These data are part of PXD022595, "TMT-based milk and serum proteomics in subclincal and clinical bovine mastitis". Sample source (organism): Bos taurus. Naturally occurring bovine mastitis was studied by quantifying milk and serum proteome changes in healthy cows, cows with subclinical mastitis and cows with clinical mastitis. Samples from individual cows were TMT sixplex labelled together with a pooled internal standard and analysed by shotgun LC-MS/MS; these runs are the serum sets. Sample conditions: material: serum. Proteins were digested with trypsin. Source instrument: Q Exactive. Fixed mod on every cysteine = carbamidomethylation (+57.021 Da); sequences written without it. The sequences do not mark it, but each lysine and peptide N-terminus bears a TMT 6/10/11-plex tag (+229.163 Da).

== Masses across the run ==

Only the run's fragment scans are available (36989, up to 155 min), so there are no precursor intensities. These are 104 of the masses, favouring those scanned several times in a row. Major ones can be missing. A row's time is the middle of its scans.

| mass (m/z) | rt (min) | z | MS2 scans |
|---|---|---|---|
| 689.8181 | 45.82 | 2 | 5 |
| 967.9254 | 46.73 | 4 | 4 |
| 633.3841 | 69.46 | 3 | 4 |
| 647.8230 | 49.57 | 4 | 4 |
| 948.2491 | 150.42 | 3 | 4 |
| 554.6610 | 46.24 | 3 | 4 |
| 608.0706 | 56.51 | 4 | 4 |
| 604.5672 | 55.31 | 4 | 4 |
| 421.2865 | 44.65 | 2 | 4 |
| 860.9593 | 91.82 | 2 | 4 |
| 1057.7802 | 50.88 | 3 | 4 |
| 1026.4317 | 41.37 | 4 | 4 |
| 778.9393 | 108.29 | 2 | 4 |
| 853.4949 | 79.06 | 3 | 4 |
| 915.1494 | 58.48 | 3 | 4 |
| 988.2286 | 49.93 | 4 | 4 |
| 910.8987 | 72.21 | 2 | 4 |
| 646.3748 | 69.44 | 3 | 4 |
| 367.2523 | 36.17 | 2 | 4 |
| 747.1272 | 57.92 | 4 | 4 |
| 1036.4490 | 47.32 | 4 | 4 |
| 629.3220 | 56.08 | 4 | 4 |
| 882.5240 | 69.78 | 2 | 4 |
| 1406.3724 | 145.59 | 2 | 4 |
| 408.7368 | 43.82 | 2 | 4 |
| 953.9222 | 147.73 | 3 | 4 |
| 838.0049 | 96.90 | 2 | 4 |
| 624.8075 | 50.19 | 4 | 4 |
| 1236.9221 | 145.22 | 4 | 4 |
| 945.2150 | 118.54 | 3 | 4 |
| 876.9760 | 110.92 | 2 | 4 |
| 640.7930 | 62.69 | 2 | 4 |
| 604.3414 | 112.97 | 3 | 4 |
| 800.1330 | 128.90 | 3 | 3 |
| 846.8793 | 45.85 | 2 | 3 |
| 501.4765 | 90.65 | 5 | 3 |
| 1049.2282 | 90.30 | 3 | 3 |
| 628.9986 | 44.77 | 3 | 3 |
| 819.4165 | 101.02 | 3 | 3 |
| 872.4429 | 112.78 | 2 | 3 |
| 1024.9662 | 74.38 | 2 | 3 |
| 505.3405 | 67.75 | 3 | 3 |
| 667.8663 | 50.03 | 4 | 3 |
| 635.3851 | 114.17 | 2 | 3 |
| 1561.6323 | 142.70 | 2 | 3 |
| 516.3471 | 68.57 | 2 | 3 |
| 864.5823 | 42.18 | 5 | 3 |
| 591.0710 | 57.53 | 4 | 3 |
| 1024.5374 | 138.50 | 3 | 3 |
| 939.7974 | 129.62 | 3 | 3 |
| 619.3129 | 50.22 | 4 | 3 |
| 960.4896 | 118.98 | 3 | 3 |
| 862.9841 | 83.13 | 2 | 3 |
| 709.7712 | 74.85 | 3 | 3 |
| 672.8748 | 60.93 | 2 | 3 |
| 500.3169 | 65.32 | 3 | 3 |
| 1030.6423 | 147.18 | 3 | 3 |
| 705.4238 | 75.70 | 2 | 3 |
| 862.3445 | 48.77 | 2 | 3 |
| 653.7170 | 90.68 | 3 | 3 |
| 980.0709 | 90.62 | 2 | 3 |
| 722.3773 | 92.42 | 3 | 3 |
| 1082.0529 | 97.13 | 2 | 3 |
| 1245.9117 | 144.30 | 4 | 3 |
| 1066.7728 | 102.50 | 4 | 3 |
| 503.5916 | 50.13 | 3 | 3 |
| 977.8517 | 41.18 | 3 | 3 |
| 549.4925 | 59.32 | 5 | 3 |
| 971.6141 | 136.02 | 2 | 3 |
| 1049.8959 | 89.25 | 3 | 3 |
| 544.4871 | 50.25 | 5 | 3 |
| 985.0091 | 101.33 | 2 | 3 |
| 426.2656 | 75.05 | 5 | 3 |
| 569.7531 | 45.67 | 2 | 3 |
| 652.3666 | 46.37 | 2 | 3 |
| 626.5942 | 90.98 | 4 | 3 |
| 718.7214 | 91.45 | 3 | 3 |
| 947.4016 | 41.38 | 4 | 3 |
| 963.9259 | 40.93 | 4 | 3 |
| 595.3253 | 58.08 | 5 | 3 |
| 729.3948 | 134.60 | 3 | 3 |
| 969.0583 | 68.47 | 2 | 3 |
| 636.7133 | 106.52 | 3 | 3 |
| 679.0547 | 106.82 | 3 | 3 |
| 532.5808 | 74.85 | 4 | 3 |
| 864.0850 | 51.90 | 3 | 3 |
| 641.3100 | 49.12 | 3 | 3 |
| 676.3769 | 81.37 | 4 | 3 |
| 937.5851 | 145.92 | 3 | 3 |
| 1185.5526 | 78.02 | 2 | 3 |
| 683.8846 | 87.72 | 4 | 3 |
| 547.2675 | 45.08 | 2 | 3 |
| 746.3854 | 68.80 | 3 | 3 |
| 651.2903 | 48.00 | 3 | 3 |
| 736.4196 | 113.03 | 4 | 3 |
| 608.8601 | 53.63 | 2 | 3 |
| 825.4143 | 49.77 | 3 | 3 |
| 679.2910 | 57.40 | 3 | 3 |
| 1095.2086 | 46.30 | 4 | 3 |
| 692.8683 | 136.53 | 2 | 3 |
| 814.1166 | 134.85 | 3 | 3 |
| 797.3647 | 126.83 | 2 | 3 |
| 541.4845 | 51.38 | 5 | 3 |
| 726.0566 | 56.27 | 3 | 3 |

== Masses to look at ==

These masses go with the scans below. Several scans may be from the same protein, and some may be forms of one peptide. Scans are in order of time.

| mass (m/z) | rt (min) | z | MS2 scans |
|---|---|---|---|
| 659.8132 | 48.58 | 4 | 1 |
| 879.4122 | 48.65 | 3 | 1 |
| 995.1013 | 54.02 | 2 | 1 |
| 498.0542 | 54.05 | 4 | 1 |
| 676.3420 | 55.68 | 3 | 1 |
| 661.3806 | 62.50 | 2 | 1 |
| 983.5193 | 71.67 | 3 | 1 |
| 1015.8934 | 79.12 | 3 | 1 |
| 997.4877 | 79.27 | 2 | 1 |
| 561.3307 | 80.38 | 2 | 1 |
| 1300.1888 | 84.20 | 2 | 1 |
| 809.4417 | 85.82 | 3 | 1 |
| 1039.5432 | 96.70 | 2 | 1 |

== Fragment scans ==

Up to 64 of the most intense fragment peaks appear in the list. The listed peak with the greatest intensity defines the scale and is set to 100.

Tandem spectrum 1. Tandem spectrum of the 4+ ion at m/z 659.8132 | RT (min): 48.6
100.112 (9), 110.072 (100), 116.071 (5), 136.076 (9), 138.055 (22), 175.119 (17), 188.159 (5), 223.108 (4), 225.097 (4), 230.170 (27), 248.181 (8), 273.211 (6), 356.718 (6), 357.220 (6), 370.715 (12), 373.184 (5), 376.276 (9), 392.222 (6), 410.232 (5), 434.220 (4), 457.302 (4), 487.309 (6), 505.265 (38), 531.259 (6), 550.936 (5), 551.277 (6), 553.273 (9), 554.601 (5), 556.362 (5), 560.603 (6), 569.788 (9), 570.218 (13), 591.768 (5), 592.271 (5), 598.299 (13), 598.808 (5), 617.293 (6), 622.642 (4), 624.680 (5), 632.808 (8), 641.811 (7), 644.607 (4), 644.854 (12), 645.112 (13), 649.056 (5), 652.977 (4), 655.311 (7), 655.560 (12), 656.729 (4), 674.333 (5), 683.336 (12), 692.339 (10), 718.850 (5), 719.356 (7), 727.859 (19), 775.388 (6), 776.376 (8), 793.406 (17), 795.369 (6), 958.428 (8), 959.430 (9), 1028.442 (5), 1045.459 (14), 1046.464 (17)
Annotated peaks:
175.119: y1
553.273: y4
795.369: y6
958.428: y7
1045.459: y8
591.768: y9++
370.715: b5++
505.265: b8++
569.788: b9++
598.299: b10++
641.811: b11++
692.339: b12++
727.859: b13++
531.259: b14+++
373.184: y3-NH3
1028.442: y8-NH3
410.232: b6-H2O++
632.808: b11-H2O++
683.336: b12-H2O++
718.850: b13-H2O++
655.311: precursor-H2O++++
655.560: precursor-NH3++++
225.097: internal HS
110.072: imm. H
136.076: imm. Y
230.170: cleaved tag
592.271: y9++ iso1
719.356: b13-H2O++ iso1
959.430: y7 iso1
1046.464: y8 iso1
Putative peptide: RPGAEPGN(deam)EGSTAHSYNQYSQR
Reliability: 95%
Protein: Fibronectin (FN1, P07589)

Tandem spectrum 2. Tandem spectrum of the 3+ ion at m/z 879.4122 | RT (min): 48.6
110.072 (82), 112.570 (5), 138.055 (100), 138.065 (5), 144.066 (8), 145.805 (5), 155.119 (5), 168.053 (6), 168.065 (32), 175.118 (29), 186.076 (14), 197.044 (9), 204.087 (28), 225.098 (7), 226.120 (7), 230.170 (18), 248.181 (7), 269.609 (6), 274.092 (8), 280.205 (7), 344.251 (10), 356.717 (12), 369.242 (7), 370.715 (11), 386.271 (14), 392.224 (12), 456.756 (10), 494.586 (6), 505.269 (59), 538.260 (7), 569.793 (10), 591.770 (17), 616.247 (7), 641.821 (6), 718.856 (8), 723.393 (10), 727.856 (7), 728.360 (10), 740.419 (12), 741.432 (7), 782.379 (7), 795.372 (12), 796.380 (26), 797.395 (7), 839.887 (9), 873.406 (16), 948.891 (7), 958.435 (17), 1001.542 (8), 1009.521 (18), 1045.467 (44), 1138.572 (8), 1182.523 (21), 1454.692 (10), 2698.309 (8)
Same neutral mass as scan 1, in a different charge state and at about the same time. The peaks in common include that scan's b9++, b11++, b13++, y1, y6, y7, y8 and y9++.
Annotated peaks:
175.118: y1
795.372: y6
958.435: y7
1045.467: y8
1182.523: y9
591.770: y9++
948.891: y17++
386.271: b1
740.419: b5
370.715: b5++
1009.521: b8
505.269: b8++
1138.572: b9
569.793: b9++
641.821: b11++
1454.692: b13
727.856: b13++
796.380: b14++
839.887: b15++
723.393: b5-NH3
718.856: b13-H2O++
873.406: precursor-H2O+++
225.098: internal HS
110.072: imm. H
230.170: cleaved tag
728.360: b13++ iso1
Putative peptide: RPGAEPGN(deam)EGSTAHSYNQYSQR
Reliability: 90%
Protein: Fibronectin (FN1, P07589)

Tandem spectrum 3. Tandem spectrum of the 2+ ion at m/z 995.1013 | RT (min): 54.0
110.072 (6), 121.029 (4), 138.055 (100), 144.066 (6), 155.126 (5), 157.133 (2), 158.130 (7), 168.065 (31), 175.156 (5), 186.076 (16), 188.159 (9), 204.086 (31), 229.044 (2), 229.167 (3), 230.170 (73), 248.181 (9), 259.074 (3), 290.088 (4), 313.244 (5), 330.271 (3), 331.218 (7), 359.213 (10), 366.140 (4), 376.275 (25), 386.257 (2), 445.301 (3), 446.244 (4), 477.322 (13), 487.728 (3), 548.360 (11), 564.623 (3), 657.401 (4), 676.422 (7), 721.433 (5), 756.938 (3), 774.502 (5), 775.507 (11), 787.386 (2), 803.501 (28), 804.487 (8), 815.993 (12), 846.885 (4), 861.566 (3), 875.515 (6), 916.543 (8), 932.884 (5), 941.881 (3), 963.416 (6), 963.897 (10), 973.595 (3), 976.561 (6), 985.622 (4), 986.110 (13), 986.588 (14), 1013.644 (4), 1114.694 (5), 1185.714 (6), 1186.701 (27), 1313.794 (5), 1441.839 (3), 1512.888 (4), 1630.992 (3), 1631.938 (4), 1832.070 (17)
Annotated peaks:
376.275: y1
477.322: y2
548.360: y3
676.422: y4
804.487: y5
875.515: y6
976.561: y7
1186.701: y9
1630.992: y11
815.993: y11++
359.213: b1
446.244: b2
803.501: b3
1013.644: b5
1114.694: b6
1185.714: b7
1313.794: b8
657.401: b8++
1441.839: b9
721.433: b9++
1512.888: b10
756.938: b10++
331.218: a1
775.507: a3
986.110: precursor-H2O++
986.588: precursor-NH3++
230.170: cleaved tag
Putative peptide: ESKPLTAQQATK
Reliability: 99%
Protein: Fibronectin (FN1, P07589)

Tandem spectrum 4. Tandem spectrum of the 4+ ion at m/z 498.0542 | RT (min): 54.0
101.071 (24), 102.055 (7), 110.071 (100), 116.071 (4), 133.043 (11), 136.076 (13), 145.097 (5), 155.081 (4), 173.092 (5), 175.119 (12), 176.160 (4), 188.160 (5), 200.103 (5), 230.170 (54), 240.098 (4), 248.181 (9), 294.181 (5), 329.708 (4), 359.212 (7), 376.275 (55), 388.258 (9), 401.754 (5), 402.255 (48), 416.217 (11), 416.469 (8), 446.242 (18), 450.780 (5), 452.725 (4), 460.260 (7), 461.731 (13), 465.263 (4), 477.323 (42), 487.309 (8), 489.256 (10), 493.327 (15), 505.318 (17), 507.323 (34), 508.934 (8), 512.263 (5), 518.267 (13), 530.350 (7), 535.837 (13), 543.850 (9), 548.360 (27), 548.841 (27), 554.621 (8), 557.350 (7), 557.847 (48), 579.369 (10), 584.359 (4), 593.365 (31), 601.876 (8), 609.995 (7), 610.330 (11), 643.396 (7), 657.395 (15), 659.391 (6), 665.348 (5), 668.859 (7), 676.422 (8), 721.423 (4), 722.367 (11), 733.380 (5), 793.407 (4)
Same neutral mass as scan 3, at another charge and at about the same time. Recurring here: scan 3's b1, b2, b8++, b9++, y1, y2, y3 and y4.
Annotated peaks:
376.275: y1
477.323: y2
548.360: y3
676.422: y4
359.212: b1
446.242: b2
402.255: b3++
450.780: b4++
507.323: b5++
557.847: b6++
593.365: b7++
657.395: b8++
721.423: b9++
530.350: y3-H2O
659.391: y4-NH3
329.708: y4-H2O++
548.841: b6-H2O++
584.359: b7-H2O++
145.097: internal TA-CO
155.081: internal TA-H2O
173.092: internal TA
200.103: internal AQ
101.071: imm. Q
102.055: imm. E
230.170: cleaved tag
Putative peptide: ESKPLTAQQATK
Reliability: 99%
Protein: Fibronectin (FN1, P07589)

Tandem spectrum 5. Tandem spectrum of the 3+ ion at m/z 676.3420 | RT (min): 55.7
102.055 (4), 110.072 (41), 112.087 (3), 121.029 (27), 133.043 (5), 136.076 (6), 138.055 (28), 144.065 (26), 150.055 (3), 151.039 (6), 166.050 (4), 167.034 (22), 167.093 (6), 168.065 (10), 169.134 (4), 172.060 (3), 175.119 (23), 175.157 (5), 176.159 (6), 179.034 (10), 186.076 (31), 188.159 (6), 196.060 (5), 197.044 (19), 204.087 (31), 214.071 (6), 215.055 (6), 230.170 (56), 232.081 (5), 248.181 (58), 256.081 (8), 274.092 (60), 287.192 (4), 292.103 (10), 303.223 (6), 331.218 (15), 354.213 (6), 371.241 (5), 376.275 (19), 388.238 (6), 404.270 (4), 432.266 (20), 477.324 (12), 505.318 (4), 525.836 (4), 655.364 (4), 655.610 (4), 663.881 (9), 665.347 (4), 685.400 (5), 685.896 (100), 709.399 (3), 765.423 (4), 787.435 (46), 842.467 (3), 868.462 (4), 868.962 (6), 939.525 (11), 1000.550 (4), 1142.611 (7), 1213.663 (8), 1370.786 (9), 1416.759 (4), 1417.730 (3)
Annotated peaks:
175.119: y1
371.241: y3
842.467: y8
939.525: y9
331.218: b1
432.266: b2
1000.550: b8
354.213: y3-NH3
303.223: a1
404.270: a2
138.055: HexNAc fragment
144.065: HexNAc fragment
168.065: HexNAc-2H2O
186.076: HexNAc-H2O
204.087: HexNAc
274.092: NeuAc-H2O
292.103: NeuAc
685.896: Y0++
787.435: Y1++
1370.786: Y0
112.087: imm. R-NH3
230.170: cleaved tag
Putative peptide: TTPPTTATPVR with O-linked sugar of composition HexNAc1Hex1NeuAc1 (+656.228 Da) (unlocalised)
Reliability: 90%
Protein: Fibronectin (FN1, P07589)

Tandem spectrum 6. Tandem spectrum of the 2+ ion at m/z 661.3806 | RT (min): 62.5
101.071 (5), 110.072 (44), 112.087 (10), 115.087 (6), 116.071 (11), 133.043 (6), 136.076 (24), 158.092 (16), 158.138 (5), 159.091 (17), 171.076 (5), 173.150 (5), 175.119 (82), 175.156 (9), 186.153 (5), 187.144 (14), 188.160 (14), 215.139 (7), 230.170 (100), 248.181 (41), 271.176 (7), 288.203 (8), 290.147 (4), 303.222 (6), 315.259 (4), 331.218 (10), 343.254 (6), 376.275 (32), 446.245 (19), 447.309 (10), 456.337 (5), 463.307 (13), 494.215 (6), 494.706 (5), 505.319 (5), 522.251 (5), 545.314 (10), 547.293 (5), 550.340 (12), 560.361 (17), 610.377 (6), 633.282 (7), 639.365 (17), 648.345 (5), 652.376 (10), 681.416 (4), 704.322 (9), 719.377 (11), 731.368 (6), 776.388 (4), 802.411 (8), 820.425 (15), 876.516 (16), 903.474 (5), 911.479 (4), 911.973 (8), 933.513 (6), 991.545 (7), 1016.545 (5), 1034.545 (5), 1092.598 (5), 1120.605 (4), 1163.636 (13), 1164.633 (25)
Annotated peaks:
175.119: y1
446.245: y3
547.293: y4
331.218: b1
876.516: b6
991.545: b7
158.092: y1-NH3
303.222: a1
652.376: precursor-H2O++
110.072: imm. H
112.087: imm. R-NH3
230.170: cleaved tag
Putative peptide: TLPPHTDRR
Reliability: 98%
Protein: Bile acid-sensitive ion channel (ASIC5, F1MGK7)

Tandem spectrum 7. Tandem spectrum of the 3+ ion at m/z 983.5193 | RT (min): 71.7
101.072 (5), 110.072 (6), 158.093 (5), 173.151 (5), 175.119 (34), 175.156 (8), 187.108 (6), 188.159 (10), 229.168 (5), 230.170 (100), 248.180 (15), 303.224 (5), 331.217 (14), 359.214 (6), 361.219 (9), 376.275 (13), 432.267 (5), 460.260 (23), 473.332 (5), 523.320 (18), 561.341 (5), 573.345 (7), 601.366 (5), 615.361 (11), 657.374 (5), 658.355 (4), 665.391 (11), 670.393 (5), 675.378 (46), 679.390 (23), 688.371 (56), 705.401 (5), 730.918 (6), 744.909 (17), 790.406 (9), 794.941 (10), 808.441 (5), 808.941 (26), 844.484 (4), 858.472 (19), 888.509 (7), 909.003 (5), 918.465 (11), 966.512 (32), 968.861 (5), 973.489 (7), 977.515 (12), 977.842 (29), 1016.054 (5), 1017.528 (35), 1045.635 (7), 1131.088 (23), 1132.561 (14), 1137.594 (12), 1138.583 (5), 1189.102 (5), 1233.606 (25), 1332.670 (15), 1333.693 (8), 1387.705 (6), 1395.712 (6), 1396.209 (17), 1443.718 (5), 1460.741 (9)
Annotated peaks:
175.119: y1
361.219: y3
561.341: y5
675.378: y6
790.406: y7
918.465: y8
1017.528: y9
1132.561: y10
1233.606: y11
1332.670: y12
1460.741: y13
1131.088: y18++
331.217: b1
460.260: b2
573.345: b3
688.371: b4
1045.635: b5
523.320: b5++
615.361: b7++
679.390: b8++
744.909: b9++
808.941: b10++
858.472: b11++
909.003: b12++
966.512: b13++
1016.054: b14++
1137.594: b16++
1387.705: b21++
158.093: y1-NH3
657.374: y6-H2O
658.355: y6-NH3
1443.718: y13-NH3
303.224: a1
432.267: a2
977.515: precursor-H2O+++
977.842: precursor-NH3+++
187.108: internal SV
101.072: imm. Q
230.170: cleaved tag
Putative peptide: TEIDKPSQMQVTDVQDNSISVR
Reliability: 99%
Protein: Fibronectin (FN1, P07589)

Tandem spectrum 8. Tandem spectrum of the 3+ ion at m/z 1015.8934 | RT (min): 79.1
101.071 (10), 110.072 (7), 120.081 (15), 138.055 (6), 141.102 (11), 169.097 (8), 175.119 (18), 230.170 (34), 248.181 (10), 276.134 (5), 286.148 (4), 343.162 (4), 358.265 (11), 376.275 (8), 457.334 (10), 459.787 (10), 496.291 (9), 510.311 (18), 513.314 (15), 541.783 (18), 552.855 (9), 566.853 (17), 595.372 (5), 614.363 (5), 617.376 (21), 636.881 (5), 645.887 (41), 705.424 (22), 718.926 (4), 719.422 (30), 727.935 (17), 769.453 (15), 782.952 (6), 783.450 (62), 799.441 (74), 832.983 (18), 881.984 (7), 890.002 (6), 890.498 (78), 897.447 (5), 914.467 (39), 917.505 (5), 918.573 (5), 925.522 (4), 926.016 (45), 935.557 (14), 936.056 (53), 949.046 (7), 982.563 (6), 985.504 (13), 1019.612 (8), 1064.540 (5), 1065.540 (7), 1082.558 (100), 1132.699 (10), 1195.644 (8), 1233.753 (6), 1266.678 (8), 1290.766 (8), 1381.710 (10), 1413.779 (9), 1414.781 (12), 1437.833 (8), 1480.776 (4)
Annotated peaks:
175.119: y1
513.314: y4
614.363: y5
799.441: y7
914.467: y8
985.504: y9
1082.558: y10
541.783: y10++
1195.644: y11
1266.678: y12
1381.710: y13
1480.776: y14
918.573: b4
459.787: b4++
1019.612: b5
510.311: b5++
1132.699: b6
566.853: b6++
1233.753: b7
617.376: b7++
1290.766: b8
645.887: b8++
1437.833: b9
719.422: b9++
783.450: b10++
832.983: b11++
890.498: b12++
926.016: b13++
982.563: b14++
286.148: y2-NH3
496.291: y4-NH3
897.447: y8-NH3
1065.540: y10-NH3
636.881: b8-H2O++
881.984: b12-NH3++
917.505: b13-NH3++
141.102: internal PA-CO
169.097: internal PA
276.134: internal FQ
343.162: internal QVD
101.071: imm. Q
120.081: imm. F
230.170: cleaved tag
Putative peptide: TKTETITGFQVDAIPAN(deam)GQTPIQR
Reliability: 99%
Protein: Fibronectin (FN1, P07589)

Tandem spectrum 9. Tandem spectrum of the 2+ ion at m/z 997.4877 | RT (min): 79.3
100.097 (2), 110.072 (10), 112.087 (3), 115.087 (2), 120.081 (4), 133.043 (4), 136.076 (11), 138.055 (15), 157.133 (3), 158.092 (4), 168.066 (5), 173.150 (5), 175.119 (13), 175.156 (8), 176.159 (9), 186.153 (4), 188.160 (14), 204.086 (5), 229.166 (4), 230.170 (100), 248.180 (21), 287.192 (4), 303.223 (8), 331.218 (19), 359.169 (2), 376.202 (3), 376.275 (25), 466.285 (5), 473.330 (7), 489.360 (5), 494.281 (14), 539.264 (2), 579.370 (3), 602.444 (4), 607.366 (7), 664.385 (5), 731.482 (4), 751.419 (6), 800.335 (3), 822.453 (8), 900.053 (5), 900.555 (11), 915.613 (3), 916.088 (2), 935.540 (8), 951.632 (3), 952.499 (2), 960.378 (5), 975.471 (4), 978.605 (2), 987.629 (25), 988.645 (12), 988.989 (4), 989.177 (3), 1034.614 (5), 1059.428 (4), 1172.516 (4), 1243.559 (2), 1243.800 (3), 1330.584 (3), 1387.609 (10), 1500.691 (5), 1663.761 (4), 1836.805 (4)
Annotated peaks:
175.119: y1
539.264: y5
800.335: y7
1059.428: y9
1172.516: y10
1243.559: y11
1330.584: y12
1387.609: y13
1500.691: y14
1663.761: y15
331.218: b1
494.281: b2
607.366: b3
664.385: b4
751.419: b5
822.453: b6
935.540: b7
1034.614: b8
158.092: y1-NH3
359.169: y4-NH3
303.223: a1
466.285: a2
579.370: a3
112.087: imm. R-NH3
133.043: imm. C(cam)
136.076: imm. Y
230.170: cleaved tag
Putative peptide: TYLGSALVCTCYGGSR
Reliability: 99%
Protein: Fibronectin (FN1, P07589)

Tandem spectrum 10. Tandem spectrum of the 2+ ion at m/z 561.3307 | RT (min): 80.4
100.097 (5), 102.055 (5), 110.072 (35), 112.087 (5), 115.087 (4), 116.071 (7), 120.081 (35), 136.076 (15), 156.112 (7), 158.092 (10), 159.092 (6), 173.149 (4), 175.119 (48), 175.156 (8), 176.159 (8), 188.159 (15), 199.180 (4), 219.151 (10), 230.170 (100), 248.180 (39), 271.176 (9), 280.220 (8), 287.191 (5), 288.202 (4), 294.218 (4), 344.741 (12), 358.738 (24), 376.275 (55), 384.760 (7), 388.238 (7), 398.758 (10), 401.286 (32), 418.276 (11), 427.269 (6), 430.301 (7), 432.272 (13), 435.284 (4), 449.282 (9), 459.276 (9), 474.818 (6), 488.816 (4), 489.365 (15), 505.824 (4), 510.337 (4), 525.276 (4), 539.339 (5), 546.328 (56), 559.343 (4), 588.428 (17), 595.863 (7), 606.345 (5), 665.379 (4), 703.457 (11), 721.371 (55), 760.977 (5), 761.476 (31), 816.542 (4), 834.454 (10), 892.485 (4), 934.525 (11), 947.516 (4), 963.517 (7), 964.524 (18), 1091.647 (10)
Annotated peaks:
175.119: y1
288.202: y2
401.286: y3
287.191: b1
388.238: b2
459.276: b3
606.345: b4
721.371: b5
834.454: b6
158.092: y1-NH3
271.176: y2-NH3
112.087: imm. R-NH3
120.081: imm. F
230.170: cleaved tag
Putative peptide: GTAFDILR
Reliability: 99%
Protein: Serglycin (SRGN, A0AAF6DMB7)
Probable second peptide in the scan: KEFLDVIK [z=3] - y1 376.275, y3 588.428, y4 703.457, y5 816.542, b5 1091.647

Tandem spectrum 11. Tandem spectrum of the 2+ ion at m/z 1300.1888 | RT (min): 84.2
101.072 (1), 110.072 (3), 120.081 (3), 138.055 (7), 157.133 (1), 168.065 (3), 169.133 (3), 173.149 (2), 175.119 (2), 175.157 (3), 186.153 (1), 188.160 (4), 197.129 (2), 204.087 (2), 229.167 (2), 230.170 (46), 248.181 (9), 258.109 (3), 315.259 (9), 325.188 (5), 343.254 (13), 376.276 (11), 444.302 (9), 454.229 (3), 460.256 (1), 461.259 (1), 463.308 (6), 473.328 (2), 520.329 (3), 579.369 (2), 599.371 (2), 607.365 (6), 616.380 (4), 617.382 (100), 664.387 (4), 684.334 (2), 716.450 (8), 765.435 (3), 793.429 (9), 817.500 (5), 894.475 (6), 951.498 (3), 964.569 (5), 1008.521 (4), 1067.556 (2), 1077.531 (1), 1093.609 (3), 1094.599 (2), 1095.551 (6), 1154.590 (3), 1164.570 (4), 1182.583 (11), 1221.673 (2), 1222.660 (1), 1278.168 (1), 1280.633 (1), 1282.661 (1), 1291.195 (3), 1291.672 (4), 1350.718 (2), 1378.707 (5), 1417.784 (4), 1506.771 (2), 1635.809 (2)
Annotated peaks:
376.276: y1
463.308: y2
520.329: y3
617.382: y4
716.450: y5
817.500: y6
964.569: y7
1093.609: y8
1221.673: y9
1417.784: y11
343.254: b1
444.302: b2
607.365: b3
664.387: b4
793.429: b5
894.475: b6
951.498: b7
1008.521: b8
1095.551: b9
1182.583: b10
1378.707: b12
1506.771: b13
1635.809: b14
599.371: y4-H2O
1164.570: b10-H2O
315.259: a1
579.369: a3
765.435: a5
1067.556: a9
1154.590: a10
1350.718: a12
1291.672: precursor-NH3++
169.133: internal PV-CO
197.129: internal PV
258.109: internal QE
325.188: internal PVQ
454.229: internal PVQE
101.072: imm. Q
120.081: imm. F
230.170: cleaved tag
Putative peptide: ITYGETGGSSPVQEFTVPGSK
Reliability: 99%
Protein: Fibronectin (FN1, P07589)

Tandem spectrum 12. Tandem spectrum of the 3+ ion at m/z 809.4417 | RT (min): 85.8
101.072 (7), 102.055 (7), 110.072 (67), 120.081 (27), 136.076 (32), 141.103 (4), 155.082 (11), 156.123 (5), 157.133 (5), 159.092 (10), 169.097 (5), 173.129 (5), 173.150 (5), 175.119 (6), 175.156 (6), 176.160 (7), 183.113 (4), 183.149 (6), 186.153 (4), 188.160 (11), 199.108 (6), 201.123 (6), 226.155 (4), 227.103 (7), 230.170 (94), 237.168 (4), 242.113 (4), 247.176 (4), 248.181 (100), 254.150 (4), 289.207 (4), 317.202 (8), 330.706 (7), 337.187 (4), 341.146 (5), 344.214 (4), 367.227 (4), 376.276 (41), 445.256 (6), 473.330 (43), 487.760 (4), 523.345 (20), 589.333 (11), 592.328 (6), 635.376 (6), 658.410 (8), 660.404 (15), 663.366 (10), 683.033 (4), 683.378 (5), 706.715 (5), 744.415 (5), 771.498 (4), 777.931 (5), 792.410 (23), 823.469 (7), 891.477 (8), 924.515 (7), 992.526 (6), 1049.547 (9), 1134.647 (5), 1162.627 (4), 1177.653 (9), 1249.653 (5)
Annotated peaks:
376.276: y1
523.345: y2
660.404: y3
330.706: y3++
823.469: y4
924.515: y5
1177.653: y8
589.333: y8++
344.214: b1
445.256: b2
592.328: b3
663.366: b4
792.410: b5
891.477: b6
992.526: b7
1049.547: b8
1162.627: b9
1249.653: b10
635.376: a4
155.082: internal PG
173.129: internal VT-CO
183.113: internal VT-H2O
201.123: internal VT
242.113: internal SPG
254.150: internal PGV
102.055: imm. E
110.072: imm. H
120.081: imm. F
136.076: imm. Y
230.170: cleaved tag
Putative peptide: NTFAEVTGLSPGVTYHFK
Reliability: 99%
Protein: Fibronectin (FN1, P07589)

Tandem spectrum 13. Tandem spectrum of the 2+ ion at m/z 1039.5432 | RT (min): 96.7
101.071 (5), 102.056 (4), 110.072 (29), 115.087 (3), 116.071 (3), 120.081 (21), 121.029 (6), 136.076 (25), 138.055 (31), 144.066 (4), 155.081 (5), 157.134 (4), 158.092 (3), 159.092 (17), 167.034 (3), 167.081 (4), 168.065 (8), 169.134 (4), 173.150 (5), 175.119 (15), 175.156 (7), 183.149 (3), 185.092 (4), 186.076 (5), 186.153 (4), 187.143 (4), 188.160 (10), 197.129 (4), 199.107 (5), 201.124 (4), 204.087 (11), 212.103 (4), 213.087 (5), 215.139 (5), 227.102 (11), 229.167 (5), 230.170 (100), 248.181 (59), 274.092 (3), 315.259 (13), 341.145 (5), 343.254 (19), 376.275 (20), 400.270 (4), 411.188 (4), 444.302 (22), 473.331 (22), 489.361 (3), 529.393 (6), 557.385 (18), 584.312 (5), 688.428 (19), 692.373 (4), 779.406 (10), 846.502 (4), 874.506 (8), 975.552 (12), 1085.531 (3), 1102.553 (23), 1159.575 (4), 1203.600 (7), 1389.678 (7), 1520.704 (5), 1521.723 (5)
Annotated peaks:
175.119: y1
692.373: y6
779.406: y7
1102.553: y10
1203.600: y11
1389.678: y12
343.254: b1
444.302: b2
557.385: b3
688.428: b4
874.506: b5
975.552: b6
158.092: y1-NH3
1085.531: y10-NH3
315.259: a1
529.393: a3
411.188: internal PPES
102.056: imm. E
136.076: imm. Y
159.092: imm. W
230.170: cleaved tag
Putative peptide: ITIMWTPPESPVTGYR as its M+1 isotope
Reliability: 90%
Protein: Fibronectin (FN1, P07589)

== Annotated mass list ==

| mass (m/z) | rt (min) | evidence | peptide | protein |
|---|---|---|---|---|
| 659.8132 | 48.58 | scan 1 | RPGAEPGN(deam)EGSTAHSYNQYSQR | FN1 |
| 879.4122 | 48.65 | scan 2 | RPGAEPGN(deam)EGSTAHSYNQYSQR | FN1 |
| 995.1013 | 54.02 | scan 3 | ESKPLTAQQATK | FN1 |
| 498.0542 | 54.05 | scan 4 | ESKPLTAQQATK | FN1 |
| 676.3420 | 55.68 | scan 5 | TTPPTTATPVR with O-linked sugar of composition HexNAc1Hex1NeuAc1 (+656.228 Da); the site is not settled | FN1 |
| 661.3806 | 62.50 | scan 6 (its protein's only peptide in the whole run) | TLPPHTDRR | ASIC5 (rests on one peptide) |
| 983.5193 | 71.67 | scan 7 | TEIDKPSQMQVTDVQDNSISVR | FN1 |
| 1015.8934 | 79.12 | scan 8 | TKTETITGFQVDAIPAN(deam)GQTPIQR | FN1 |
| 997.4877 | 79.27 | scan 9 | TYLGSALVCTCYGGSR | FN1 |
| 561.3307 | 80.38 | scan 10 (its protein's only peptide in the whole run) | GTAFDILR | SRGN (rests on one peptide) |
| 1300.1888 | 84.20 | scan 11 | ITYGETGGSSPVQEFTVPGSK | FN1 |
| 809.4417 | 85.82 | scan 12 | NTFAEVTGLSPGVTYHFK | FN1 |
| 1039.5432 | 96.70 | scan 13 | ITIMWTPPESPVTGYR as its M+1 isotope | FN1 |

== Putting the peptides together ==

- Scans 1, 2, 3, 4, 5, 7, 8, 9, 11, 12 and 13: 9 peptides of Fibronectin (FN1, P07589). These scans cover residues 69-84, 924-939, 960-977, 986-997, 1572-1592, 1632-1653, 1928-1951, 2152-2162 and 2427-2448 of its 2478 residues.